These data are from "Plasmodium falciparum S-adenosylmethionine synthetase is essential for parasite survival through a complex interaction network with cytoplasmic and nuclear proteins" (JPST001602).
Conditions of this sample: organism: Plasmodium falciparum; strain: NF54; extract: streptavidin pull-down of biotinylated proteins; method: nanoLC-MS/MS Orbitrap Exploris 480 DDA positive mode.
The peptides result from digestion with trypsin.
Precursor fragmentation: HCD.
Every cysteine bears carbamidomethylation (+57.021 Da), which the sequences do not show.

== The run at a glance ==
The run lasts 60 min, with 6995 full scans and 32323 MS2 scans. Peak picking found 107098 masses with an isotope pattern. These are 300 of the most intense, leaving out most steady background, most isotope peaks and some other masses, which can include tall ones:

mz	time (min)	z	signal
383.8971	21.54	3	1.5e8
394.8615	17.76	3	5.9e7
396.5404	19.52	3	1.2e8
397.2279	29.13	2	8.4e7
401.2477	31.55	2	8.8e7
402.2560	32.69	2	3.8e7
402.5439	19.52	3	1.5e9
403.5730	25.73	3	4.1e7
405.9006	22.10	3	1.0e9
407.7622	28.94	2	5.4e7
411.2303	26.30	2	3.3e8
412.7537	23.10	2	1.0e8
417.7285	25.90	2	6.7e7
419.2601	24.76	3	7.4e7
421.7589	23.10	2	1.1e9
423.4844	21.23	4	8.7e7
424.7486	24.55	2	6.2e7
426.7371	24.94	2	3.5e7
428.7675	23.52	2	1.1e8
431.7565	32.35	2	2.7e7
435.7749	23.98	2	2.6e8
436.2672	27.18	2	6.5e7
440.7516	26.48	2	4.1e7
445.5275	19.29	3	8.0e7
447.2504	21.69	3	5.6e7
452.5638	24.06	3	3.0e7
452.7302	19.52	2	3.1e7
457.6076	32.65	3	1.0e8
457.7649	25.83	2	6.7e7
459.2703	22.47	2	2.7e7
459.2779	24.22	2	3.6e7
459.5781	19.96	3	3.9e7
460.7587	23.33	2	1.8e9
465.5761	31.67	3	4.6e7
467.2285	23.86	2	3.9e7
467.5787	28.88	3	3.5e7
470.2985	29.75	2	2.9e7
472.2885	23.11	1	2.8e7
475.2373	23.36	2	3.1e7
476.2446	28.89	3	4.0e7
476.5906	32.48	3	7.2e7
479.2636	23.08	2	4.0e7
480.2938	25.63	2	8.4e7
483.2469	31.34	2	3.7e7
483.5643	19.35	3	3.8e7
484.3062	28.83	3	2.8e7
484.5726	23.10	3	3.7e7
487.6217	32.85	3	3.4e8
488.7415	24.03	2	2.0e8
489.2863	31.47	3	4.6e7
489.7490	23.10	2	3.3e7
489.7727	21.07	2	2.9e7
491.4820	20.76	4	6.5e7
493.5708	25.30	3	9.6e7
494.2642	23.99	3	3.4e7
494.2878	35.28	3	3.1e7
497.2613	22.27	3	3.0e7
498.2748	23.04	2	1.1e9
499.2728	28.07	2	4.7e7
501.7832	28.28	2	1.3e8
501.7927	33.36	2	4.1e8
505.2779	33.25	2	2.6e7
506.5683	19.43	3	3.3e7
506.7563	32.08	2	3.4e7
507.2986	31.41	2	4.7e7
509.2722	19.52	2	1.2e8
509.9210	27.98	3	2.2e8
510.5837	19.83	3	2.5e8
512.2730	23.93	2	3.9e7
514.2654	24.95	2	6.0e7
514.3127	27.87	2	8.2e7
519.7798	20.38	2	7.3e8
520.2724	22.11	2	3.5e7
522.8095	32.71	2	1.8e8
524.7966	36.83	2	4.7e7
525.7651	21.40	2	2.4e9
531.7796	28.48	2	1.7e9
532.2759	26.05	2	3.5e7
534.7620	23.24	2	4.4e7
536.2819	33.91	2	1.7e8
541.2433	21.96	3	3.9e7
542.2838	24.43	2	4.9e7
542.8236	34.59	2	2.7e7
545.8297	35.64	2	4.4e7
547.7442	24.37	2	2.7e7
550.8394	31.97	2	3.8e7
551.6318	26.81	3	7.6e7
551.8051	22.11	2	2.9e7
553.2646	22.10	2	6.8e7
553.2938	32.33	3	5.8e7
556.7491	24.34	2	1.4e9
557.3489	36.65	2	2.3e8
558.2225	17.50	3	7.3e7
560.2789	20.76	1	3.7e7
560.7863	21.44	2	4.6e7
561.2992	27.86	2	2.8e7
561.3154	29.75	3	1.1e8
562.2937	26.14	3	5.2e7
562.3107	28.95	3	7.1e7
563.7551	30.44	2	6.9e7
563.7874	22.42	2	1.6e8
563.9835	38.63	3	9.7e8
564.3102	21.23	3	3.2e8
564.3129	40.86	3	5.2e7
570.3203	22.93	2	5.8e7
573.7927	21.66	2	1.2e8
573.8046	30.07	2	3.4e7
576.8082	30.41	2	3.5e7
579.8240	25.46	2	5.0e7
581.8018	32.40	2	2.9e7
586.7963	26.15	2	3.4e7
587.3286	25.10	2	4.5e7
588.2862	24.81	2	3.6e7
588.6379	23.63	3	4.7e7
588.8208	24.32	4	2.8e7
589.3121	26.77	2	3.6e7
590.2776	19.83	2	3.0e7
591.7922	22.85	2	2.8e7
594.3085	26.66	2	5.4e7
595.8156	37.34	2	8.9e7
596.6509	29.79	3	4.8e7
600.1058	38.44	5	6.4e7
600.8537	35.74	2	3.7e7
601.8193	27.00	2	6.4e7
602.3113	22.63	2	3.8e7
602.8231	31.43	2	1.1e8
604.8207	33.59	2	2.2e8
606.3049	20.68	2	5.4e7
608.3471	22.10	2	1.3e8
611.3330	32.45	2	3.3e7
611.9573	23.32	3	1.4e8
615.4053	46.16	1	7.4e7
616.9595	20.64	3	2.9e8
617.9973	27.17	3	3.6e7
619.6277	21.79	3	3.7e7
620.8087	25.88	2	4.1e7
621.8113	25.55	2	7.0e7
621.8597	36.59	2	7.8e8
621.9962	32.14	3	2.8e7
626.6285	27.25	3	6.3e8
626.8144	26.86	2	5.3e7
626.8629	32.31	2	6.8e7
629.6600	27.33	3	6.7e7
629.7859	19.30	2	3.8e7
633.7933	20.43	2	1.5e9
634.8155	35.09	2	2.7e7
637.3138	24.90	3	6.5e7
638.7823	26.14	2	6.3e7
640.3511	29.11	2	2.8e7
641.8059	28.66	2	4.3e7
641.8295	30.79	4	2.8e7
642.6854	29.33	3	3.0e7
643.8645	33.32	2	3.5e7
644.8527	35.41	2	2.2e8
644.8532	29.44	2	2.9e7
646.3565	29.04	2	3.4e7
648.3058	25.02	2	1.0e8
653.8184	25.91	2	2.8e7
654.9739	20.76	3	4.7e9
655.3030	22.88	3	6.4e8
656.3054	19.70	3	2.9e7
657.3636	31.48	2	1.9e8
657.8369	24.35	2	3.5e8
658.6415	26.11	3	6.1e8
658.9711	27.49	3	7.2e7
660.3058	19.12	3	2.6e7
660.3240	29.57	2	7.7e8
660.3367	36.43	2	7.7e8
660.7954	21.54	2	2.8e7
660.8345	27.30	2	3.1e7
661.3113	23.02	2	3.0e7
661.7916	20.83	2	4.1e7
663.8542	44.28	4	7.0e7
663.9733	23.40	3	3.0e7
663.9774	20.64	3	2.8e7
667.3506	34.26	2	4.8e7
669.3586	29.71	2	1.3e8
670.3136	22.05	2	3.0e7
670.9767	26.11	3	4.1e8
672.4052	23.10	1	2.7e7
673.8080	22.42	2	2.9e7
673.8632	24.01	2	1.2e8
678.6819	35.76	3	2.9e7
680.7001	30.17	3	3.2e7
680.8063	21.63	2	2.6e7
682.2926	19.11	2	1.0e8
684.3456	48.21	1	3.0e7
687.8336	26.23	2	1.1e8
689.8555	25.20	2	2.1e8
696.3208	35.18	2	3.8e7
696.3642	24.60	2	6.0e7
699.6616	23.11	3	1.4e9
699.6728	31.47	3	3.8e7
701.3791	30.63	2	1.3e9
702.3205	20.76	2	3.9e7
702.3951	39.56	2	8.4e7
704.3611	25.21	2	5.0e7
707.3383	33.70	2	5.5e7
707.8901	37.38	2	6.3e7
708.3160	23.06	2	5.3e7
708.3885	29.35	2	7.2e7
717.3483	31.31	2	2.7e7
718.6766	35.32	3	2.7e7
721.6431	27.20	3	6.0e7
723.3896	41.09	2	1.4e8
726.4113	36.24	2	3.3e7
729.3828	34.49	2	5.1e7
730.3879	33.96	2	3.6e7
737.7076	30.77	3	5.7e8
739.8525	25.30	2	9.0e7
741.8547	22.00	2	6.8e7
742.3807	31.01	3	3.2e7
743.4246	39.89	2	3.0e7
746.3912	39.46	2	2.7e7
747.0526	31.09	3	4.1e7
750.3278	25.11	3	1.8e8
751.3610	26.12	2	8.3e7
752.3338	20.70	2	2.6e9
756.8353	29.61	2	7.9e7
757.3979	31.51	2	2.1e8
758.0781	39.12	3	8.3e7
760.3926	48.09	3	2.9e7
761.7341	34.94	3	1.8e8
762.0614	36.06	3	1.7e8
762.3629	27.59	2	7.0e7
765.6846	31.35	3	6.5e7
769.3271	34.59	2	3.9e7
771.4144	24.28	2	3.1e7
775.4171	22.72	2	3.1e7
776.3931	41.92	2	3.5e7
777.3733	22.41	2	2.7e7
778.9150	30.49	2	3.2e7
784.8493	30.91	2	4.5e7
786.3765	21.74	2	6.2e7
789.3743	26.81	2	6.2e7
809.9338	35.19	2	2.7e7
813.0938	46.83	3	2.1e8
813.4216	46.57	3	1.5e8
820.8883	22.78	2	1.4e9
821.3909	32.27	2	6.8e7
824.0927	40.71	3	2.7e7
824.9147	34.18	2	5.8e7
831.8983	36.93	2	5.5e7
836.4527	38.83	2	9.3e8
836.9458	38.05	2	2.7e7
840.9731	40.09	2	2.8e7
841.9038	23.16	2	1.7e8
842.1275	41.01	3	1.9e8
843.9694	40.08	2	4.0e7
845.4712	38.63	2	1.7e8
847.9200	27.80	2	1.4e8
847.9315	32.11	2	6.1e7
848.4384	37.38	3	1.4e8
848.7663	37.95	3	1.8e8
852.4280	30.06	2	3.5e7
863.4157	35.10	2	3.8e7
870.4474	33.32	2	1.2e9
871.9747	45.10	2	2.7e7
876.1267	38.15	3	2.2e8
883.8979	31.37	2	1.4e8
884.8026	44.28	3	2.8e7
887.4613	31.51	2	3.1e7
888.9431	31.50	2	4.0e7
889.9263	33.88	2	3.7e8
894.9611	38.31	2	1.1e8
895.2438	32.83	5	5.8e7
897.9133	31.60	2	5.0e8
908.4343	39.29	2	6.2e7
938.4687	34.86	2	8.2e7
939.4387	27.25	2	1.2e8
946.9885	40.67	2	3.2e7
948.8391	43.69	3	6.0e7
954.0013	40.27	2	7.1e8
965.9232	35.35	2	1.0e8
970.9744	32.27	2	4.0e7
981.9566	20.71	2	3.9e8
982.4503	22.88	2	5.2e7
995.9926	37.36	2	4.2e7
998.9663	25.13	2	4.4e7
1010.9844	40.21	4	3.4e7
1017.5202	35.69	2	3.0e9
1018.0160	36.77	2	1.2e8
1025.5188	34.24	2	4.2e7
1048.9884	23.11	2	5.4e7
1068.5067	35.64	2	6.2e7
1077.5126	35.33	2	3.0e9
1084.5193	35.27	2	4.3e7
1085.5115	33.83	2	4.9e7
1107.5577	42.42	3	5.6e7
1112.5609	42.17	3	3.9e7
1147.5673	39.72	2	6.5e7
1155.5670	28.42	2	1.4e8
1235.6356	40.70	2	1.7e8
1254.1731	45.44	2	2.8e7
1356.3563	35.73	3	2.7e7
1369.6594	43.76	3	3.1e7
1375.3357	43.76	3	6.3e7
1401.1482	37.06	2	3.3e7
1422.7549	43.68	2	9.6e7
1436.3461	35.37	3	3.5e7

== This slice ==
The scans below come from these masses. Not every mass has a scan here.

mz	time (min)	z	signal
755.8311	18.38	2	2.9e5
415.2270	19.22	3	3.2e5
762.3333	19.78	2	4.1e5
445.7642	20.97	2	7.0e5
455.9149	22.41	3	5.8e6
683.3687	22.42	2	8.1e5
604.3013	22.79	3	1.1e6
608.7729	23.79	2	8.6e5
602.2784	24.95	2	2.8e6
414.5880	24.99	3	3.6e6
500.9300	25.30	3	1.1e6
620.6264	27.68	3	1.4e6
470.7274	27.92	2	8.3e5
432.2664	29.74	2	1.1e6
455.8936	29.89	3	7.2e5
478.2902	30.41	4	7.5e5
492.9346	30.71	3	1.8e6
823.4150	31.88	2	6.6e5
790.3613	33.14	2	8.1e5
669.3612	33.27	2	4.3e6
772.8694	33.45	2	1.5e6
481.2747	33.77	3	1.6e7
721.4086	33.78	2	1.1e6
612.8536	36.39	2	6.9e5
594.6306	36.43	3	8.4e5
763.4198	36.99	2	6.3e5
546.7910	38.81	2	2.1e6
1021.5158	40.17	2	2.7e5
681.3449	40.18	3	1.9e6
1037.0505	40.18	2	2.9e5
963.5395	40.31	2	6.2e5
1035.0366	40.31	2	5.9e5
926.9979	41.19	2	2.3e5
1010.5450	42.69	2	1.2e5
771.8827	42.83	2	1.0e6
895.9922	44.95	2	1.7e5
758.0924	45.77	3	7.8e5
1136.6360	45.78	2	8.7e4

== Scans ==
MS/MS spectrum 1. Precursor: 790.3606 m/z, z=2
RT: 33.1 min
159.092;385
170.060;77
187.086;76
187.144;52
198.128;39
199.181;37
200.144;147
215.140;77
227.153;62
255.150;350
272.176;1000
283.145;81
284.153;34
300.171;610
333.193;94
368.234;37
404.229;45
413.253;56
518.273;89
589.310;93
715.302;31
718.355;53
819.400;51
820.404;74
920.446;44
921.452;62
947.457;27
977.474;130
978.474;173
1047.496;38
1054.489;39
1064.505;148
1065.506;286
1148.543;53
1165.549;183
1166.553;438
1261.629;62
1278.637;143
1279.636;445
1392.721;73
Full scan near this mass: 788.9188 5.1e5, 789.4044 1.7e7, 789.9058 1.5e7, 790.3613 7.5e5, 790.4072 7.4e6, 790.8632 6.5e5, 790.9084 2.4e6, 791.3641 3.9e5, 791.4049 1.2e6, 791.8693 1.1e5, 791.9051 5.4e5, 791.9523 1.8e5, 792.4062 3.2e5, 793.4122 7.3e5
Ion assignments: [(1054.489, "y8")]
Matches:
* YSFQEIDNYLCK	60%

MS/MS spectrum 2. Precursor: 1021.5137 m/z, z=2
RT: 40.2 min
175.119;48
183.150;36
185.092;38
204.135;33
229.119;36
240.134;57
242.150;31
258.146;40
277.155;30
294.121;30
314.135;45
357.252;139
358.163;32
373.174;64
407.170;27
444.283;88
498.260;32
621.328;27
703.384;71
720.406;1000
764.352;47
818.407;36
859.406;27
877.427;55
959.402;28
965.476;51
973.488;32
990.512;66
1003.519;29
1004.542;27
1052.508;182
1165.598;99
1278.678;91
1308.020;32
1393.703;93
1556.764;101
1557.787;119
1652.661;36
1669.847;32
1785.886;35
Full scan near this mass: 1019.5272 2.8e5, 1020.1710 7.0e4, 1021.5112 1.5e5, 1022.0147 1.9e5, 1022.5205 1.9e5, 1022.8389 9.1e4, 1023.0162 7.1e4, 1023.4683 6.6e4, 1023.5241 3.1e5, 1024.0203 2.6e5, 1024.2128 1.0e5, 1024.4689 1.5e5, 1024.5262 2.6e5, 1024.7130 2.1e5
Ion assignments: [(1052.508, "y9"), (357.252, "y3"), (1556.764, "y13"), (1165.598, "y10"), (1393.703, "y12"), (1278.678, "y11"), (444.283, "y4"), (703.384, "y6"), (990.512, "b8"), (373.174, "b3"), (240.134, "b2-H2O"), (877.427, "b7"), (965.476, "y8"), (764.352, "b6"), (258.146, "b2"), (185.092, "int. SP"), (818.407, "y7"), (229.119, "int. DI"), (1669.847, "y14"), (358.163, "int. EDI"), (973.488, "b8-NH3"), (277.155, "int. IY"), (859.406, "b7-H2O")]
Matches:
* KEDIYDLLSFDCVSPIK	99%

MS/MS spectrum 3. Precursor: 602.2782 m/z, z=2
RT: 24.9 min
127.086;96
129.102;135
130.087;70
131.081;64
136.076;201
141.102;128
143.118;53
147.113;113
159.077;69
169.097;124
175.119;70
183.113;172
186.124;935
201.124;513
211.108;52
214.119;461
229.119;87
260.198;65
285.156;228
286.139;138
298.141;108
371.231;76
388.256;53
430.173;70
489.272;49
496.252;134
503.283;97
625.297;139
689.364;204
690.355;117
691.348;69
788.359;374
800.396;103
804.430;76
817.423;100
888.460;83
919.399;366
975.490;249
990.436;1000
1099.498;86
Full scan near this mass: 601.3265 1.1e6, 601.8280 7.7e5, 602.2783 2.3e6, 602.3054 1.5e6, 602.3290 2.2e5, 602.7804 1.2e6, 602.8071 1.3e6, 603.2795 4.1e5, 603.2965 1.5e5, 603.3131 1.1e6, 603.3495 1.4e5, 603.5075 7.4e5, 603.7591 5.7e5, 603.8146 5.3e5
Ion assignments: [(990.436, "y8"), (186.124, "a2"), (214.119, "b2"), (788.359, "y6"), (919.399, "y7"), (285.156, "b3"), (136.076, "imm Y"), (625.297, "y5"), (496.252, "y4"), (175.119, "y1")]
Matches:
* NVAMYESFSR	99%
Probable co-eluting peptide: EVSAQWDQLK (2+, m/z 602.31): y1 147.113, b2 229.119, y2 260.198, y3 388.256, y4 503.283, y5 689.364, y6 817.423, y7 888.460, y8 975.490

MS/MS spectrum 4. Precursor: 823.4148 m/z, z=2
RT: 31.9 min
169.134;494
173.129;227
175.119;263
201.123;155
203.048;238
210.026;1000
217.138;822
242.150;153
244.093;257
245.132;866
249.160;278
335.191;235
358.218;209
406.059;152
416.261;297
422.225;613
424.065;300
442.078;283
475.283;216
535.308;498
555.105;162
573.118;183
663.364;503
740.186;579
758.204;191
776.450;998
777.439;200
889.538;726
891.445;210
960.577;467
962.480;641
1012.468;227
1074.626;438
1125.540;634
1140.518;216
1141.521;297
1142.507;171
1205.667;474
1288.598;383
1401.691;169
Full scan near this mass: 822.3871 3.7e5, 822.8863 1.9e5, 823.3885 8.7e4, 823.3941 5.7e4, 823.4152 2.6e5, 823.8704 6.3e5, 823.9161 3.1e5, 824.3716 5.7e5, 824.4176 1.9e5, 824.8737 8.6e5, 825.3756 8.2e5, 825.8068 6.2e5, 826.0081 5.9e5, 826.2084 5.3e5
Ion assignments: [(245.132, "b2"), (217.138, "a2"), (962.480, "y9"), (1125.540, "y10"), (1288.598, "y11"), (475.283, "y4"), (891.445, "y8"), (358.218, "b3"), (1401.691, "y12")]
Matches:
* LMLYYADSDVNTIK	90%

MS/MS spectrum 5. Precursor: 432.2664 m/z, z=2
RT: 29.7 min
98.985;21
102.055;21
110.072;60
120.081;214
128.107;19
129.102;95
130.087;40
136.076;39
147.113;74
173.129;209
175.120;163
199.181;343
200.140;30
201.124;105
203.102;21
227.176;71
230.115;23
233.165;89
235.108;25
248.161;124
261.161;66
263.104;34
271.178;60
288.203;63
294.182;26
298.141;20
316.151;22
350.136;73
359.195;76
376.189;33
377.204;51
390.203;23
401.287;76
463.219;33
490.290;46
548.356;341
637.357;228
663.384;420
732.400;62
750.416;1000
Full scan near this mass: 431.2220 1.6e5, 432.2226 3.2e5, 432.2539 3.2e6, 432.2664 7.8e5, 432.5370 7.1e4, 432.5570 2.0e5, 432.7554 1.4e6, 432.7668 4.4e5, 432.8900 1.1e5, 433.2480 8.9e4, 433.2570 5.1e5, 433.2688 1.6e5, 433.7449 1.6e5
Ion assignments: [(199.181, "a2"), (637.357, "y5"), (120.081, "imm F"), (248.161, "y2"), (129.102, "y1-H2O"), (359.195, "y3-H2O"), (147.113, "y1"), (227.176, "b2"), (377.204, "y3"), (490.290, "y4"), (130.087, "y1-NH3"), (390.203, "int. FIE"), (102.055, "imm E")]
Matches:
* LIFIETK	99%
Probable co-eluting peptide: ISDFILR (2+, m/z 432.25): y1 175.120, b2 201.124, y2 288.203, b3 316.151, y3 401.287, b4 463.219, y4 548.356, y5 663.384, y6 750.416

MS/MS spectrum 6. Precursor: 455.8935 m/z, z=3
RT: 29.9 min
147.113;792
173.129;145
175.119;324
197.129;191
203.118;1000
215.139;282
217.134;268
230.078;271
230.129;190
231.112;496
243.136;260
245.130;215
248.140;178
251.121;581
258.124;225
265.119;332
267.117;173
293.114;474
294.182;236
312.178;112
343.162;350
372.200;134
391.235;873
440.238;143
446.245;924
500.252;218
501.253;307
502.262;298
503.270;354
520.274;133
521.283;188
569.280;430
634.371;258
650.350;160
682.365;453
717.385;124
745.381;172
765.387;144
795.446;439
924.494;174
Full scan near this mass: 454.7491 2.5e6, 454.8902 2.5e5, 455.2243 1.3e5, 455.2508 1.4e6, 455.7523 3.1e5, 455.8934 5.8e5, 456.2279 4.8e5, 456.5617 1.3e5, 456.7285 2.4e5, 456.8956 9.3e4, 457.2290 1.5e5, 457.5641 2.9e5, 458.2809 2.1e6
Ion assignments: [(251.121, "a2"), (682.365, "y5"), (795.446, "y6"), (569.280, "y4"), (175.119, "y1"), (924.494, "y7"), (440.238, "y3"), (312.178, "y2")]
Matches:
* FMYELLEQHR	99%

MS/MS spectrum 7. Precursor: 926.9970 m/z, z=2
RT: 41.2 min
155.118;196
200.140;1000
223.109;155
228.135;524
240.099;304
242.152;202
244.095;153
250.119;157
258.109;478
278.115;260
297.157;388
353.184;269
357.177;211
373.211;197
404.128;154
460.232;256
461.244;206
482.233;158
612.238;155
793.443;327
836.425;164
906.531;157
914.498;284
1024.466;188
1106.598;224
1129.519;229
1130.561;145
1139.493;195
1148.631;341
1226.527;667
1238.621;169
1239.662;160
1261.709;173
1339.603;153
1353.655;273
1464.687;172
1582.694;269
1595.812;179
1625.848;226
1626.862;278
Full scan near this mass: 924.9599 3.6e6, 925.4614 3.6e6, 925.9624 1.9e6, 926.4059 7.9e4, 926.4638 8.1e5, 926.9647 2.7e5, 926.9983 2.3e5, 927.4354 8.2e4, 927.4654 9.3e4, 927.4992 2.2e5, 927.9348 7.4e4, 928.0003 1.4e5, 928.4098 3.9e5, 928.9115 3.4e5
Ion assignments: [(200.140, "a2"), (228.135, "b2"), (297.157, "b3-H2O"), (1148.631, "y9"), (793.443, "y6"), (1626.862, "y13 isotope"), (1625.848, "y13"), (1261.709, "y10"), (906.531, "y7")]
Matches:
* NISYNINQIYEQLIK	90%

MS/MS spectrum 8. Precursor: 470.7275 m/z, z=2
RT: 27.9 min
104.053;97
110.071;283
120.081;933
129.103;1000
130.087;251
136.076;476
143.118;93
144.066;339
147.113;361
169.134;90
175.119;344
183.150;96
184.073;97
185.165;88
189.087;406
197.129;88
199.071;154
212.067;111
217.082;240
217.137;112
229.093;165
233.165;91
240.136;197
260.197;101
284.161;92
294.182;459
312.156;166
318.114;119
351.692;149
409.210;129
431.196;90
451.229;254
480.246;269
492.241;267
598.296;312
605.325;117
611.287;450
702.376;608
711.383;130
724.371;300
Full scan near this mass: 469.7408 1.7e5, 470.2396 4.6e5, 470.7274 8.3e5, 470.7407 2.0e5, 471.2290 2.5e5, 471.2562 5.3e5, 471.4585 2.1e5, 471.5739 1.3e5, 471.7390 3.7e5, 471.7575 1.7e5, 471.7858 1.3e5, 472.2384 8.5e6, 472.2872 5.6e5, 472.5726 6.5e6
Ion assignments: [(129.103, "y1-H2O"), (120.081, "imm F"), (294.182, "y2"), (611.287, "y5"), (189.087, "a2"), (147.113, "y1"), (724.371, "y6"), (480.246, "y4"), (130.087, "y1-NH3"), (217.082, "b2"), (312.156, "b3-H2O"), (199.071, "b2-H2O"), (409.210, "y3"), (318.114, "int. MAD"), (104.053, "imm M"), (431.196, "int. LMAD")]
Matches:
* DTLMADFK	99%

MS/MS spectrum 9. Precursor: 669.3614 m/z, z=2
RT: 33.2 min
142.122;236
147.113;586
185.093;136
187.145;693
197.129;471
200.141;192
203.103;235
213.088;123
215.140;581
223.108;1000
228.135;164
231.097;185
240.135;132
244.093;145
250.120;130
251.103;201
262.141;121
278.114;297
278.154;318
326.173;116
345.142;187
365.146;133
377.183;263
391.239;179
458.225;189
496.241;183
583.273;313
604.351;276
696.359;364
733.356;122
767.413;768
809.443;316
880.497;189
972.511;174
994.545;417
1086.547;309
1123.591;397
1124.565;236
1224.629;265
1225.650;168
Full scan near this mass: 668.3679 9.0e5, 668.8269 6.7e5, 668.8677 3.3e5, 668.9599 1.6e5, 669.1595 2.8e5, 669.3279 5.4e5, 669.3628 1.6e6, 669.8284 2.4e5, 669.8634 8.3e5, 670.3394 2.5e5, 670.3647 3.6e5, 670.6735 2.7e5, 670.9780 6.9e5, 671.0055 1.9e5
Ion assignments: [(767.413, "y6"), (187.145, "a2"), (147.113, "y1"), (215.140, "b2"), (197.129, "b2-H2O"), (994.545, "y8"), (1123.591, "y9"), (278.154, "y2"), (278.114, "int. YN"), (604.351, "y5"), (1224.629, "y10"), (377.183, "int. YNV"), (203.103, "int. TE-CO"), (200.141, "int. NI-CO"), (458.225, "b4"), (880.497, "y7"), (345.142, "int. TEN"), (231.097, "int. TE"), (391.239, "y3"), (228.135, "int. NI"), (244.093, "int. EN"), (250.120, "int. YN-CO"), (213.088, "int. TE-H2O"), (326.173, "b3-H2O")]
Matches:
* ITENIYNVIMK	99%

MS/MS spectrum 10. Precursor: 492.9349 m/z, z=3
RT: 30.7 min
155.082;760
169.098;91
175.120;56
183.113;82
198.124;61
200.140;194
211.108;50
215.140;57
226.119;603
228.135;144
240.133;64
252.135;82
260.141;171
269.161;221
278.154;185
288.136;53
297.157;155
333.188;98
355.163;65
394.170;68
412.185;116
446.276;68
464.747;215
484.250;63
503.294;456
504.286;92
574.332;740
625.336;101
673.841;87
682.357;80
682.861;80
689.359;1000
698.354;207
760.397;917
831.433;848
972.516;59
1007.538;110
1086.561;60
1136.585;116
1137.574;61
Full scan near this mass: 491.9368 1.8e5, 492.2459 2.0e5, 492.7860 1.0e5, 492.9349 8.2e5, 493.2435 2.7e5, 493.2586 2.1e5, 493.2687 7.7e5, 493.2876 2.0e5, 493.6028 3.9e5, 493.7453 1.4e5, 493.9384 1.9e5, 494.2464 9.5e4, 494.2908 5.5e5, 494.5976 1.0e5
Ion assignments: [(200.140, "a2"), (278.154, "y2"), (228.135, "b2"), (1136.585, "y9"), (1007.538, "y8"), (625.336, "y10²⁺"), (673.841, "y11-NH3²⁺"), (682.861, "y11²⁺ isotope"), (682.357, "y11²⁺"), (211.108, "b2-NH3")]
Matches:
* INLETVRPFEMK	90%

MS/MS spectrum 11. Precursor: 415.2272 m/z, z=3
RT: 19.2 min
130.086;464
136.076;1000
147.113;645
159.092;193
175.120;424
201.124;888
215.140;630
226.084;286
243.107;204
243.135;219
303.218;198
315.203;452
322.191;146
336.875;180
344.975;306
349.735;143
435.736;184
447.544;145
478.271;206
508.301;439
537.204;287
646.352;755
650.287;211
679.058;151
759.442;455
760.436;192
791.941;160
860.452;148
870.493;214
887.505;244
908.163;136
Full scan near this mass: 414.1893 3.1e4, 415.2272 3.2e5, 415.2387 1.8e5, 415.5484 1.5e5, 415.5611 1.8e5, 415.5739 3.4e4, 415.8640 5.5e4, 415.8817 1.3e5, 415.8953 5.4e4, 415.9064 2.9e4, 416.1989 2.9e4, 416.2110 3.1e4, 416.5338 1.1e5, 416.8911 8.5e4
Ion assignments: [(646.352, "y5"), (215.140, "a2"), (759.442, "y6"), (175.120, "y1"), (887.505, "y7"), (243.135, "b2"), (303.218, "y2"), (435.736, "y7-NH3²⁺")]
Matches:
* LENQIDDLKR	99%

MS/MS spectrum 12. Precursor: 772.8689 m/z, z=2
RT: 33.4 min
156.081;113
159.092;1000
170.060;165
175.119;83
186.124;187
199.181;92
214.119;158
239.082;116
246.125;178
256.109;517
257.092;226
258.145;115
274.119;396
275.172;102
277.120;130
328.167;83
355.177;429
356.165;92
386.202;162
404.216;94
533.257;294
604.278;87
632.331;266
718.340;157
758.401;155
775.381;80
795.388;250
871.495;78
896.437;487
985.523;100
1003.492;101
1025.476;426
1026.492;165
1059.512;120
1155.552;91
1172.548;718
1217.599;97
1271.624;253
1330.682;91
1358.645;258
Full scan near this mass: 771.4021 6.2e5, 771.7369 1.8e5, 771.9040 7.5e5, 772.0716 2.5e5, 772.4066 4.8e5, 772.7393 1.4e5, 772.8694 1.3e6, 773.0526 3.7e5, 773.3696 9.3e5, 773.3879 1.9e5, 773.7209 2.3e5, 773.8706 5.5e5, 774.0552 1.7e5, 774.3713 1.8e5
Ion assignments: [(159.092, "imm W"), (1172.548, "y9"), (256.109, "b2-H2O"), (896.437, "y7"), (355.177, "b3-H2O"), (1025.476, "y8"), (274.119, "b2"), (533.257, "y4"), (632.331, "y5"), (1358.645, "y11"), (1271.624, "y10"), (795.388, "y6"), (246.125, "a2"), (386.202, "y3-H2O"), (277.120, "int. FE"), (258.145, "y2-NH3"), (275.172, "y2"), (404.216, "y3")]
Matches:
* WSVFETYVEEQK	99%

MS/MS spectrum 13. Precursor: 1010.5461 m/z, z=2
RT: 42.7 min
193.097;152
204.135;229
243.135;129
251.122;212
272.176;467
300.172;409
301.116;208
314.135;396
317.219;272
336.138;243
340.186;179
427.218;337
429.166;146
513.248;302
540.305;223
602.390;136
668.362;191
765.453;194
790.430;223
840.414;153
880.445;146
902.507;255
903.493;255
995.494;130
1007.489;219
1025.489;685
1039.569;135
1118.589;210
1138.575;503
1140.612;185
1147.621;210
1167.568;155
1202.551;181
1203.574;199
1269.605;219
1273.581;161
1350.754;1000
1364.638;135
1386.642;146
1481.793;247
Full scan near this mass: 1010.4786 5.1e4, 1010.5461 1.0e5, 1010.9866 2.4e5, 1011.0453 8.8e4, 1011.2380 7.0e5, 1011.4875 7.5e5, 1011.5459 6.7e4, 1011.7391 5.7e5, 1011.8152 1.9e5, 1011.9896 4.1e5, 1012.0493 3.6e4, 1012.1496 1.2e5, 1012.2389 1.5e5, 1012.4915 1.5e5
Ion assignments: [(272.176, "a2"), (300.172, "b2"), (790.430, "y7"), (1118.589, "y10")]
Matches:
* WIVFENINTISNSIIEK	60%
Probable co-eluting peptide: SPELIGAGDQGIMFGYATDETENYMPLTHHYATLLGK (4+, m/z 1010.99): y2 204.135, b3 314.135, y3 317.219, b4 427.218, b5 540.305, y6 602.390, b7 668.362, y7 765.453, b9 840.414, y8 902.507, b11 1025.489, y9 1039.569, b12 1138.575, y10 1140.612, y12 1350.754, y13 1481.793

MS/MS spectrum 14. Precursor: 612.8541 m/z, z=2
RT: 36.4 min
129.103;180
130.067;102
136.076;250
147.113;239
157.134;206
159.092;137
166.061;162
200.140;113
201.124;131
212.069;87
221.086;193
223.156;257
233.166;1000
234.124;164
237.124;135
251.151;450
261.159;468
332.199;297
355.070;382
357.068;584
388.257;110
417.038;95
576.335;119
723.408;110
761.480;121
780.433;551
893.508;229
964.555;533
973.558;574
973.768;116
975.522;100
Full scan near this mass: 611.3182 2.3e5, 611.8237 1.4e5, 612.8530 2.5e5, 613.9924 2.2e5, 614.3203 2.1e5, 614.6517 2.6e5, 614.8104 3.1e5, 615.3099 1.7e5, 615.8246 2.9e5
Ion assignments: [(233.166, "a2"), (780.433, "y8"), (964.555, "y10"), (261.159, "b2"), (332.199, "b3"), (147.113, "y1"), (893.508, "y9"), (129.103, "y1-H2O"), (576.335, "y6"), (388.257, "y4"), (723.408, "y7")]
Matches:
* FIALGFSTGALK	99%

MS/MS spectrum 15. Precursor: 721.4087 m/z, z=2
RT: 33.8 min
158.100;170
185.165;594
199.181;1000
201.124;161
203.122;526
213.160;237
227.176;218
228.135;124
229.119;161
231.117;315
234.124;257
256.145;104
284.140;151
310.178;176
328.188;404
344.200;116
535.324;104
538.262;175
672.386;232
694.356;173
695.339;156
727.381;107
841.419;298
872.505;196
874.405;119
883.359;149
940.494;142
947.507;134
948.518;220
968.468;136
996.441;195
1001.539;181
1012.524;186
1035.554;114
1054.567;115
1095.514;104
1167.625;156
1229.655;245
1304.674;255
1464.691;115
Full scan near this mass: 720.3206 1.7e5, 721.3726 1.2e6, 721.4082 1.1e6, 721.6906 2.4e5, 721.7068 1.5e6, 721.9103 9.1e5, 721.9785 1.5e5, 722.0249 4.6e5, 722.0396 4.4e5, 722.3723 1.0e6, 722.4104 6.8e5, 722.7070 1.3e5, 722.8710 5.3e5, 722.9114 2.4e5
Ion assignments: [(185.165, "a2"), (328.188, "b3"), (1229.655, "y10"), (213.160, "b2"), (672.386, "y5"), (872.505, "y7"), (1001.539, "y8"), (310.178, "b3-H2O"), (1167.625, "b10"), (1054.567, "b9"), (535.324, "y4")]
Matches:
* VLDLESIHFIQK	99%
Probable co-eluting peptide: ILDDSNSIHNLVFGVNNYK (3+, m/z 721.37): b2 227.176, y4 538.262, y6 694.356, y7 841.419, y8 940.494, y11 1304.674

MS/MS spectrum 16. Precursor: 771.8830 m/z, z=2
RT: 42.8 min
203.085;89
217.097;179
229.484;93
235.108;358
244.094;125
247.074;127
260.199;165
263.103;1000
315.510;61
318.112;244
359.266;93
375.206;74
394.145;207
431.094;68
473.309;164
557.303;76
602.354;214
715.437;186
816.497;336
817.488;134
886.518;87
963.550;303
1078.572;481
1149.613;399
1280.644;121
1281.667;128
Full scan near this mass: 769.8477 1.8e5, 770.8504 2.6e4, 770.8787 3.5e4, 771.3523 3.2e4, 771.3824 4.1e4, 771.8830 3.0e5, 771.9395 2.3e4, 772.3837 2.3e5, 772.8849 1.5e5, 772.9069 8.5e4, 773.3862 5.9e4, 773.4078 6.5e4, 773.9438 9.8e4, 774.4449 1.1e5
Ion assignments: [(263.103, "b2"), (1078.572, "y9"), (1149.613, "y10"), (235.108, "a2"), (816.497, "y7"), (963.550, "y8"), (318.112, "int. DMA"), (602.354, "y5"), (394.145, "b3"), (715.437, "y6"), (260.199, "y2"), (473.309, "y4"), (247.074, "int. DM"), (244.094, "int. EN"), (1280.644, "y11"), (359.266, "y3"), (203.085, "int. MA")]
Matches:
* FDMADFTIENVLK	99%

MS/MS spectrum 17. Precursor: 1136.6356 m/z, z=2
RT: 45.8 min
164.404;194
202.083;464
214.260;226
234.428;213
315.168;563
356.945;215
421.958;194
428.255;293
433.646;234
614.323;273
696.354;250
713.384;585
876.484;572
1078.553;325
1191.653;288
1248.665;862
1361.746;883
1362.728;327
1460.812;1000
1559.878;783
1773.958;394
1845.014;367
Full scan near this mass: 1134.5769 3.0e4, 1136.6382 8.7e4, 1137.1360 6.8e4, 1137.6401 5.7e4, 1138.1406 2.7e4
Ion assignments: [(1460.812, "y13"), (1361.746, "y12"), (1248.665, "y11"), (1559.878, "y14"), (713.384, "b7"), (876.484, "y7"), (315.168, "b3"), (202.083, "b2"), (1773.958, "y16"), (1845.014, "y17"), (1078.553, "y9"), (428.255, "b4"), (1191.653, "y10"), (614.323, "b6"), (696.354, "b7-NH3")]
Matches:
* SNILADVVVLGLSDSRPIEFK	99%

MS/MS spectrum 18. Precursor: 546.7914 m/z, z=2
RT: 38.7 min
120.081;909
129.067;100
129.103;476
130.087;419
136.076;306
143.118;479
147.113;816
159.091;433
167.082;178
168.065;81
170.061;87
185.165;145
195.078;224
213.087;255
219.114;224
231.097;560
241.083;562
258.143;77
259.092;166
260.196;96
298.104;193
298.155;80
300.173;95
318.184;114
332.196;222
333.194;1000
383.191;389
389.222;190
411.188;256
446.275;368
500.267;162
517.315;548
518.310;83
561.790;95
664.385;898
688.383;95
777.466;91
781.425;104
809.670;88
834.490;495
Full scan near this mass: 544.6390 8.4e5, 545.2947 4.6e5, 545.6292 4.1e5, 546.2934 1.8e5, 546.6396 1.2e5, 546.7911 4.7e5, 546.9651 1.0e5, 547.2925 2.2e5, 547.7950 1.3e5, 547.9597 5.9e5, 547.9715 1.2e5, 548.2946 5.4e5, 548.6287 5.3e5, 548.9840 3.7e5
Ion assignments: [(333.194, "y2"), (120.081, "imm F"), (664.385, "y5"), (147.113, "y1"), (241.083, "b2-H2O"), (231.097, "a2"), (517.315, "y4"), (834.490, "y7"), (129.103, "y1-H2O"), (159.091, "imm W"), (130.087, "y1-NH3"), (446.275, "y3"), (411.188, "b4-H2O"), (219.114, "int. FA"), (332.196, "int. LFA"), (298.104, "b3-H2O"), (389.222, "int. GLFA"), (259.092, "b2"), (318.184, "int. GLF"), (300.173, "int. LW"), (777.466, "y6")]
Matches:
* EEGLFALWK	99%

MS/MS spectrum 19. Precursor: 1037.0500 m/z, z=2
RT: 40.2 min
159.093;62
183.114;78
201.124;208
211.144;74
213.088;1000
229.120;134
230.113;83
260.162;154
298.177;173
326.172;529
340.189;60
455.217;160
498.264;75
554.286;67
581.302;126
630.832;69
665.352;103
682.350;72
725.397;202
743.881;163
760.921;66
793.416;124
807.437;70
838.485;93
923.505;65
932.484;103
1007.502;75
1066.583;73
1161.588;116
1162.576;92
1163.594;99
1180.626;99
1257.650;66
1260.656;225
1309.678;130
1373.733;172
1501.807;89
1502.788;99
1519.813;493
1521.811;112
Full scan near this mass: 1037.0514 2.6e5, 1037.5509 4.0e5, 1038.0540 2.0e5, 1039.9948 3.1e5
Ion assignments: [(213.088, "int. PD"), (326.172, "b3"), (1519.813, "y13"), (201.124, "a2"), (725.397, "y6"), (298.177, "a3"), (260.162, "y2"), (229.120, "b2"), (1309.678, "y11"), (665.352, "int. PDLPLE"), (1180.626, "y10"), (1502.788, "y13-NH3"), (1163.594, "y10-NH3"), (838.485, "y7"), (1501.807, "y13-H2O"), (230.113, "int. TQ"), (1007.502, "b9"), (211.144, "int. LP"), (1066.583, "y9"), (554.286, "b5"), (340.189, "int. PLE")]
Matches:
* EVPDLPLENLDIHTQVLQ	99%

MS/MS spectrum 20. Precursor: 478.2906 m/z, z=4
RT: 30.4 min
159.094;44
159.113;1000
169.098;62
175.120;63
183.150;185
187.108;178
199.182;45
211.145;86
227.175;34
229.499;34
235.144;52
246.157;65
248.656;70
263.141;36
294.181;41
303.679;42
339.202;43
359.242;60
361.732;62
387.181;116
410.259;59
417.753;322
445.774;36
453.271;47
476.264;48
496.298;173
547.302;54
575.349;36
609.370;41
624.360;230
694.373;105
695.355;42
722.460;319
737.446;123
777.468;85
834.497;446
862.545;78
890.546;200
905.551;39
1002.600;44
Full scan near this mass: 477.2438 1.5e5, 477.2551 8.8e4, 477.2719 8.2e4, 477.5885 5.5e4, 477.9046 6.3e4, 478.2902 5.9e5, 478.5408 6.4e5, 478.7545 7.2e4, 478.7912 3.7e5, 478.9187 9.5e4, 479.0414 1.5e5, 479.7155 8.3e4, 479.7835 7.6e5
Ion assignments: [(159.113, "a2"), (834.497, "y7"), (417.753, "y7²⁺"), (624.360, "y5"), (890.546, "b8-H2O"), (183.150, "int. PL-CO"), (187.108, "b2"), (496.298, "y4"), (737.446, "y6"), (211.145, "int. PL"), (248.656, "y4²⁺"), (246.157, "y2"), (175.120, "y1"), (169.098, "b2-H2O"), (359.242, "y3"), (476.264, "int. PIQH"), (453.271, "y8²⁺"), (199.182, "int. IL-CO"), (1002.600, "y9"), (339.202, "int. PIQ"), (575.349, "y15³⁺"), (445.774, "b8-H2O²⁺"), (227.175, "int. IL")]
Matches:
* SVILRPLEPAPIQHLAR	99%

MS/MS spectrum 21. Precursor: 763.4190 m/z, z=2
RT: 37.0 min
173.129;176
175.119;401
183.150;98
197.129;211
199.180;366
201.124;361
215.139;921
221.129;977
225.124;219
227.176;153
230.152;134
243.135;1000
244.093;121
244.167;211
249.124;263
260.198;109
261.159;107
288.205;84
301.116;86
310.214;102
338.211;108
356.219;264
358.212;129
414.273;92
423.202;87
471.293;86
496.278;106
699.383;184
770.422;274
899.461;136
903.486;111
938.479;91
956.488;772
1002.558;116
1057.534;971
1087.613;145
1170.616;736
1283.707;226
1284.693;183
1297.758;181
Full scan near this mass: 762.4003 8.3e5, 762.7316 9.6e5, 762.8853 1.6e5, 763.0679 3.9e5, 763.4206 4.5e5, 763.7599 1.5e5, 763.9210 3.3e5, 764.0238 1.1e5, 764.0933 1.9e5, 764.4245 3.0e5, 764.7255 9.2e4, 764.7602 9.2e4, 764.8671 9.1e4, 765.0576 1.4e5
Ion assignments: [(243.135, "b2"), (221.129, "int. TF-CO"), (1057.534, "y9"), (215.139, "a2"), (956.488, "y8"), (1170.616, "y10"), (175.119, "y1"), (199.180, "int. II-CO"), (770.422, "y6"), (356.219, "b3"), (249.124, "int. TF"), (1283.707, "y11"), (225.124, "b2-H2O"), (699.383, "y5"), (227.176, "int. II"), (899.461, "y7"), (338.211, "b3-H2O"), (261.159, "int. FI"), (938.479, "y8-H2O"), (288.205, "y2")]
Matches:
* EIILTGEAYTFIR	99%

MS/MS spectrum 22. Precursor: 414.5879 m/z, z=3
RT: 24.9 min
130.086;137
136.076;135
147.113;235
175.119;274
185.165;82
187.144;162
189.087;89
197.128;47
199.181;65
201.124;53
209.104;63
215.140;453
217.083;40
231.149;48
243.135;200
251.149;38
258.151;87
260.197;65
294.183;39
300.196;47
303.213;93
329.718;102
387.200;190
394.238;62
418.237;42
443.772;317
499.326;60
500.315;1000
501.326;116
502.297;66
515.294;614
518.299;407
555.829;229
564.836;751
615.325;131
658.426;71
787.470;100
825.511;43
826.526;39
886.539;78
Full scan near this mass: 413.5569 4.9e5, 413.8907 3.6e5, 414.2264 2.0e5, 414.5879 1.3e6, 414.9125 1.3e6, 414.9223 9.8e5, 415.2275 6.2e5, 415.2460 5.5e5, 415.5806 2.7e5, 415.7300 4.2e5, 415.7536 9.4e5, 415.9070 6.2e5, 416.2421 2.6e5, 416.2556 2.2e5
Ion assignments: [(500.315, "y8²⁺"), (564.836, "y9²⁺"), (215.140, "a2"), (443.772, "y7²⁺"), (175.119, "y1"), (555.829, "y9-H2O²⁺"), (243.135, "b2"), (886.539, "y7"), (825.511, "b7")]
Matches:
* IEIILKDEIR	75%

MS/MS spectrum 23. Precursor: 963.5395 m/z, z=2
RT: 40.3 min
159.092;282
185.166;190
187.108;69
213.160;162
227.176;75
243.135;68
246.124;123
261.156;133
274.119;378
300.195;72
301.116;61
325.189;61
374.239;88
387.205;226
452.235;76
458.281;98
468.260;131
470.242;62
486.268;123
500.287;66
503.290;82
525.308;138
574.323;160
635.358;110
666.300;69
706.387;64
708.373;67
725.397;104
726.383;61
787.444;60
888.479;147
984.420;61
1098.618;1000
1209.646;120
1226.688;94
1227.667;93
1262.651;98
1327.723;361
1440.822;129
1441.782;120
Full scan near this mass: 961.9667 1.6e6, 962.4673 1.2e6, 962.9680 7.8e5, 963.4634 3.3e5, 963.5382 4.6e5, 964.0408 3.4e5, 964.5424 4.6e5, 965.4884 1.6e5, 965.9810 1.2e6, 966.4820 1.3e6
Ion assignments: [(1098.618, "y10"), (274.119, "int. SW"), (1327.723, "y12"), (159.092, "imm W"), (387.205, "int. SWL"), (185.166, "a2"), (213.160, "b2"), (574.323, "y5"), (888.479, "y8"), (525.308, "int. PLTNV"), (261.156, "y2"), (468.260, "b4-H2O"), (1440.822, "y13"), (486.268, "b4"), (246.124, "int. SW-CO"), (1209.646, "y11-NH3"), (1226.688, "y11"), (374.239, "y3"), (503.290, "y4"), (300.195, "b3"), (187.108, "int. VS"), (243.135, "int. EI"), (787.444, "y7")]
Matches:
* LVSWLTQPLTNVAEINK	99%

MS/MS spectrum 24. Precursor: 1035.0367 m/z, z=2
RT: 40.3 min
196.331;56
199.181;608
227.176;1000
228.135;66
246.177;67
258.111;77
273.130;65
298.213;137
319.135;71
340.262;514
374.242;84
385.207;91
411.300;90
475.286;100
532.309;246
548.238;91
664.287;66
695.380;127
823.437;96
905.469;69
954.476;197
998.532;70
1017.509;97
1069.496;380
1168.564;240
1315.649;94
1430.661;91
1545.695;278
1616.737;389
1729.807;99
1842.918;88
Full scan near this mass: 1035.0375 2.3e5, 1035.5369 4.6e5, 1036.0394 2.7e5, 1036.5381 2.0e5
Ion assignments: [(227.176, "b2"), (199.181, "a2"), (340.262, "b3"), (1616.737, "y15"), (1069.496, "y10"), (1545.695, "y14"), (532.309, "y6"), (1168.564, "y11"), (954.476, "y9"), (298.213, "int. IIA"), (695.380, "y7"), (475.286, "y5"), (1729.807, "y16"), (823.437, "y8"), (1315.649, "y12"), (1430.661, "y13"), (411.300, "int. IIIA"), (1842.918, "y17"), (374.242, "y4"), (246.177, "y2"), (228.135, "int. GAV")]
Matches:
* IIIIADDFVDMQYGTGAVK	99%

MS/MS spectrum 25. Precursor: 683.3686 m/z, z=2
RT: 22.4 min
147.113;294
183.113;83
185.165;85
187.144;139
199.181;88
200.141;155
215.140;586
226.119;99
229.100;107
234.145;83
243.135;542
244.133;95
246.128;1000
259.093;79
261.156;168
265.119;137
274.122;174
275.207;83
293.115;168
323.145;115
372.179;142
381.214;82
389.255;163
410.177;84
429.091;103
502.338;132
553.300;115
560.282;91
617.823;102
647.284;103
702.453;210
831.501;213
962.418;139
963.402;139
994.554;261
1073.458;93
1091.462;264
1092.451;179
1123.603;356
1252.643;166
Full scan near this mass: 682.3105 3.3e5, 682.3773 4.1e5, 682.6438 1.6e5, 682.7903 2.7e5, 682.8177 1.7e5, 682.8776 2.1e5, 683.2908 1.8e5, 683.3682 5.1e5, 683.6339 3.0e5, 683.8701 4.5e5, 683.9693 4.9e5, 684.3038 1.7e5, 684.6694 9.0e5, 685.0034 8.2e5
Ion assignments: [(215.140, "a2"), (243.135, "b2"), (1123.603, "y9"), (147.113, "y1"), (994.554, "y8"), (831.501, "y7"), (702.453, "y6"), (293.115, "int. EY"), (1252.643, "y10"), (389.255, "y3"), (372.179, "b3"), (265.119, "int. EY-CO"), (502.338, "y4"), (553.300, "y9-H2O²⁺"), (617.823, "y10-H2O²⁺"), (275.207, "y2"), (259.093, "int. EE")]
Matches:
* IEEYESIINKK	99%

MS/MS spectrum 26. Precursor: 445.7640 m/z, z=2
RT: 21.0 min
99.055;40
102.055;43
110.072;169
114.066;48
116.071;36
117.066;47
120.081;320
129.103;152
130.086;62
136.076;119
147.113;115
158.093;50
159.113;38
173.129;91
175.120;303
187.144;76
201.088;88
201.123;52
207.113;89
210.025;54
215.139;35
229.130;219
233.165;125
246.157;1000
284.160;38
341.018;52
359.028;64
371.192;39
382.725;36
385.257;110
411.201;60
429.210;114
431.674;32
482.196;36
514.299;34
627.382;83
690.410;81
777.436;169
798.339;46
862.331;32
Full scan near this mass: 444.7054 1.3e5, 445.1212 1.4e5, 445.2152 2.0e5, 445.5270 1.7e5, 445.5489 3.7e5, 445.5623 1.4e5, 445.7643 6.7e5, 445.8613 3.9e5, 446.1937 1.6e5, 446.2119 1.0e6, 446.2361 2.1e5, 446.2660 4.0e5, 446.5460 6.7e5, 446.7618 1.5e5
Ion assignments: [(777.436, "y7"), (129.103, "y1-H2O"), (147.113, "y1"), (173.129, "a2"), (690.410, "y6"), (130.086, "y1-NH3"), (201.123, "b2"), (102.055, "imm E"), (371.192, "b4-H2O")]
Matches:
* ISSTLIEK	90%

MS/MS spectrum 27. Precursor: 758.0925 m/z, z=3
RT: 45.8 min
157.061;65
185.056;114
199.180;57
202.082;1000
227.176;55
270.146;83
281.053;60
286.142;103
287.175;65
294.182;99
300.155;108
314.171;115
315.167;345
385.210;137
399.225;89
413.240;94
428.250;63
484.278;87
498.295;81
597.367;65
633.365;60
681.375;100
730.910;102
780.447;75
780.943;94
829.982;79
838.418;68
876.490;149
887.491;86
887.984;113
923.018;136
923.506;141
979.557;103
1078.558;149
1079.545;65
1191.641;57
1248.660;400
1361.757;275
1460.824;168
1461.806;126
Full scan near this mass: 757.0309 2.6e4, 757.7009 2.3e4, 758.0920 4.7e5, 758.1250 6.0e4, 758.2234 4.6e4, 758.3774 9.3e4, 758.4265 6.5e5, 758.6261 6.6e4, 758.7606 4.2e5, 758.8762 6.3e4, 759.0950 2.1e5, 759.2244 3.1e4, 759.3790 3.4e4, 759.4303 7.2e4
Same neutral mass as scan 17, at another charge and at about the same time. The peaks in common include that scan's b3, b4, y7, y9, y10, y11, y12 and y13.
Ion assignments: [(202.082, "b2"), (1248.660, "y11"), (315.167, "b3"), (1361.757, "y12"), (1460.824, "y13"), (1078.558, "y9"), (876.490, "y7"), (385.210, "int. ADVV"), (923.018, "y17²⁺"), (314.171, "int. DVV"), (185.056, "b2-NH3"), (300.155, "int. LAD"), (979.557, "y18²⁺"), (286.142, "int. ADV"), (730.910, "y13²⁺"), (681.375, "y12²⁺"), (294.182, "y2"), (780.943, "y14²⁺ isotope"), (413.240, "int. ILAD"), (399.225, "int. LADV"), (887.491, "y16²⁺"), (829.982, "y15²⁺"), (780.447, "y14²⁺"), (287.175, "a3"), (428.250, "b4"), (633.365, "y5"), (1191.641, "y10"), (199.180, "int. IL-CO"), (227.176, "int. IL")]
Matches:
* SNILADVVVLGLSDSRPIEFK	99%

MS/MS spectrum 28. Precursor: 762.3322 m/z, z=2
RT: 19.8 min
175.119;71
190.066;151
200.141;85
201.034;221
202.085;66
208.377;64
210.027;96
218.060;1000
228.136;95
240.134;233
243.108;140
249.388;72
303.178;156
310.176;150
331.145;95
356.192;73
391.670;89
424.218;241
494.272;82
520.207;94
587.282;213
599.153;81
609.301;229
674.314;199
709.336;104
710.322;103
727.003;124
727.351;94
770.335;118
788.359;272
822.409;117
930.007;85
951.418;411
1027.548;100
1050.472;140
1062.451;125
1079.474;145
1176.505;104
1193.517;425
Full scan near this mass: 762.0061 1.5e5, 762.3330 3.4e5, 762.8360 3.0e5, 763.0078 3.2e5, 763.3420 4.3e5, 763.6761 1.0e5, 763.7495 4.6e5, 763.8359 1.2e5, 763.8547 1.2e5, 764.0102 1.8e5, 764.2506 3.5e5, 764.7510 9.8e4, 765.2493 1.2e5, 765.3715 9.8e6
Ion assignments: [(218.060, "b2"), (1193.517, "y9"), (951.418, "y7"), (788.359, "y6"), (424.218, "y3"), (587.282, "y4"), (674.314, "y5"), (190.066, "a2"), (310.176, "y2"), (1079.474, "y8"), (243.108, "int. NQ"), (1062.451, "y8-NH3"), (1176.505, "y9-NH3"), (331.145, "b3"), (228.136, "int. IN"), (200.141, "int. IN-CO"), (356.192, "int. INQ")]
Matches:
* GCINQYNSYNYK	99%

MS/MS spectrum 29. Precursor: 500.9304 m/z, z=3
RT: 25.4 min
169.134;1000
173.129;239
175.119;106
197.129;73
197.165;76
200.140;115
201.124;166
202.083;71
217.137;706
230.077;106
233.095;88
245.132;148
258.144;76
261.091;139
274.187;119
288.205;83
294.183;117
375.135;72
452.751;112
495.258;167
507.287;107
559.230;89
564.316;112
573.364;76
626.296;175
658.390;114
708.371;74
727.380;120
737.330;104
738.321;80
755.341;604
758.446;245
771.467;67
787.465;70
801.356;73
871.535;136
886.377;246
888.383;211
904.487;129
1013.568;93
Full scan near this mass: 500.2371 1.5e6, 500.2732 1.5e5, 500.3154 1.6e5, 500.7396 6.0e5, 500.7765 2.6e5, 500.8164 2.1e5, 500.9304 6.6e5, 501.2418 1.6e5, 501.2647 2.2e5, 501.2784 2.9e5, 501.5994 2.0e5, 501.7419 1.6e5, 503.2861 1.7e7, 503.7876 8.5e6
Ion assignments: [(495.258, "precursor-NH3³⁺"), (261.091, "b2"), (507.287, "y9²⁺"), (1013.568, "y9"), (233.095, "a2"), (375.135, "b3"), (787.465, "y7")]
Matches:
* MENIPEALDVNKK	90%

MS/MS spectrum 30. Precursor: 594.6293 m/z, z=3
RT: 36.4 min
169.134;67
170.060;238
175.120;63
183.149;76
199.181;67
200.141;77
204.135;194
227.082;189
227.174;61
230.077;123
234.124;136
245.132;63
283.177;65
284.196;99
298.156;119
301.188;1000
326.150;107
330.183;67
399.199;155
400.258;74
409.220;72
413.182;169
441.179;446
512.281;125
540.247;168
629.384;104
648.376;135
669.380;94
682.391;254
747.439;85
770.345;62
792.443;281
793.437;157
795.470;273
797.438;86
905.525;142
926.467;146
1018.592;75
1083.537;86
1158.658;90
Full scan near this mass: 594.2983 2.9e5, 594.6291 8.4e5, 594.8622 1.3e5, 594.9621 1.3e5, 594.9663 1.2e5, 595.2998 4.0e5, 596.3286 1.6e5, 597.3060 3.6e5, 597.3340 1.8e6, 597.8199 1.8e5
Ion assignments: [(795.470, "y7"), (682.391, "y6"), (399.199, "y3"), (512.281, "y4"), (230.077, "b2"), (1158.658, "y10")]
Matches:
* NDGSSYSYILGILHDK	90%

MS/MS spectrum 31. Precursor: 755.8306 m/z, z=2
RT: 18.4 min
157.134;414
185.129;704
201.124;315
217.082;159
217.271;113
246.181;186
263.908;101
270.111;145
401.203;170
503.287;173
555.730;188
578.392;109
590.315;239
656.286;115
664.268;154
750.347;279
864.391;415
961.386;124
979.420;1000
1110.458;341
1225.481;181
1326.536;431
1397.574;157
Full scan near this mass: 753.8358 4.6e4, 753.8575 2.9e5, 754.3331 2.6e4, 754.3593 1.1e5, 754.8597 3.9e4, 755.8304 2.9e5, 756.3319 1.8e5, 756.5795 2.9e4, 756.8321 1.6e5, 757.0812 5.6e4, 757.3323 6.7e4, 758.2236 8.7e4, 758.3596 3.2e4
Ion assignments: [(979.420, "y9"), (185.129, "b2"), (1326.536, "y12"), (864.391, "y8"), (157.134, "a2"), (1110.458, "y10"), (750.347, "y7"), (590.315, "y6"), (555.730, "y10²⁺"), (246.181, "y2"), (1225.481, "y11"), (503.287, "y5"), (401.203, "b4"), (217.082, "int. TD"), (1397.574, "y13")]
Matches:
* IATDMN(+0.98)NCSGAEVK	95%

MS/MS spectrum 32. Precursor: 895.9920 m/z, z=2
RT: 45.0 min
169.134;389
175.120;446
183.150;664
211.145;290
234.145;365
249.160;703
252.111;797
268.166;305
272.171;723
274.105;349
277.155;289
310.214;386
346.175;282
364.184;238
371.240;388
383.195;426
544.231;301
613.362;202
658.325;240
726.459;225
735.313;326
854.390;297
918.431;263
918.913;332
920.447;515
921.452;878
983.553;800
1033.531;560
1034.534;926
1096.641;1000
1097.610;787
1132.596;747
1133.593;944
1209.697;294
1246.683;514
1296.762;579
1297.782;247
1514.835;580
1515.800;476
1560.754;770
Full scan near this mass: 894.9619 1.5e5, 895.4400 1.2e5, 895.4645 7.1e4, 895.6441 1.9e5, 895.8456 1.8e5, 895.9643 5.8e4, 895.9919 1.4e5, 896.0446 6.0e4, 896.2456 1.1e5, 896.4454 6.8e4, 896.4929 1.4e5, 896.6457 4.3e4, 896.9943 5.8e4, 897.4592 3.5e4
Ion assignments: [(1096.641, "y9"), (983.553, "y8"), (272.171, "y2"), (249.160, "a2"), (1514.835, "y13"), (1296.762, "y11"), (175.120, "y1"), (371.240, "y3"), (310.214, "int. IVP"), (1209.697, "y10"), (277.155, "b2"), (346.175, "b3-H2O"), (364.184, "b3"), (726.459, "y6"), (613.362, "y5")]
Matches:
* YISMSILQEIEIVPR	99%
Probable co-eluting peptide: TGDAAQIVIGAGINMAMR (2+, m/z 894.96): b3 274.105, y9 920.447, y10 1033.531, y11 1132.596

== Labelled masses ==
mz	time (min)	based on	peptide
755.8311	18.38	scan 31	IATDMN(+0.98)NCSGAEVK
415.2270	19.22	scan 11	LENQIDDLKR
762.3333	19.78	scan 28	GCINQYNSYNYK
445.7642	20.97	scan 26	ISSTLIEK
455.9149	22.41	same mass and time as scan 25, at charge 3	IEEYESIINKK
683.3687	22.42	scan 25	IEEYESIINKK
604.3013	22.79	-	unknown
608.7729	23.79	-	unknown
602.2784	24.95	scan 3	NVAMYESFSR
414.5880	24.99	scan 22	IEIILKDEIR (uncertain)
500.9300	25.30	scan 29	MENIPEALDVNKK
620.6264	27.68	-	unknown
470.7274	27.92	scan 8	DTLMADFK
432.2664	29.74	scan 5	LIFIETK
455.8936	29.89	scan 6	FMYELLEQHR
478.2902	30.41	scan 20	SVILRPLEPAPIQHLAR
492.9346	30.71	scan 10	INLETVRPFEMK
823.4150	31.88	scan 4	LMLYYADSDVNTIK
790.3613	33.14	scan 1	YSFQEIDNYLCK (uncertain)
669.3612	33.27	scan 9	ITENIYNVIMK
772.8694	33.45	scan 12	WSVFETYVEEQK
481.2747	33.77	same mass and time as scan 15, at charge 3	VLDLESIHFIQK
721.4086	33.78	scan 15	VLDLESIHFIQK
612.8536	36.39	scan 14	FIALGFSTGALK
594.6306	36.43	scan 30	NDGSSYSYILGILHDK
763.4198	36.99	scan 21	EIILTGEAYTFIR
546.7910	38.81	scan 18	EEGLFALWK
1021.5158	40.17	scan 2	KEDIYDLLSFDCVSPIK
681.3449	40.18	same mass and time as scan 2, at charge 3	KEDIYDLLSFDCVSPIK
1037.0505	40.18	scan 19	EVPDLPLENLDIHTQVLQ
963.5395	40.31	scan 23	LVSWLTQPLTNVAEINK
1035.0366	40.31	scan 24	IIIIADDFVDMQYGTGAVK
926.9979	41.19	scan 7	NISYNINQIYEQLIK
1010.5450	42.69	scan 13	WIVFENINTISNSIIEK (uncertain)
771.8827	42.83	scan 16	FDMADFTIENVLK
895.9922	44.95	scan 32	YISMSILQEIEIVPR
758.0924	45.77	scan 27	SNILADVVVLGLSDSRPIEFK
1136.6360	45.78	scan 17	SNILADVVVLGLSDSRPIEFK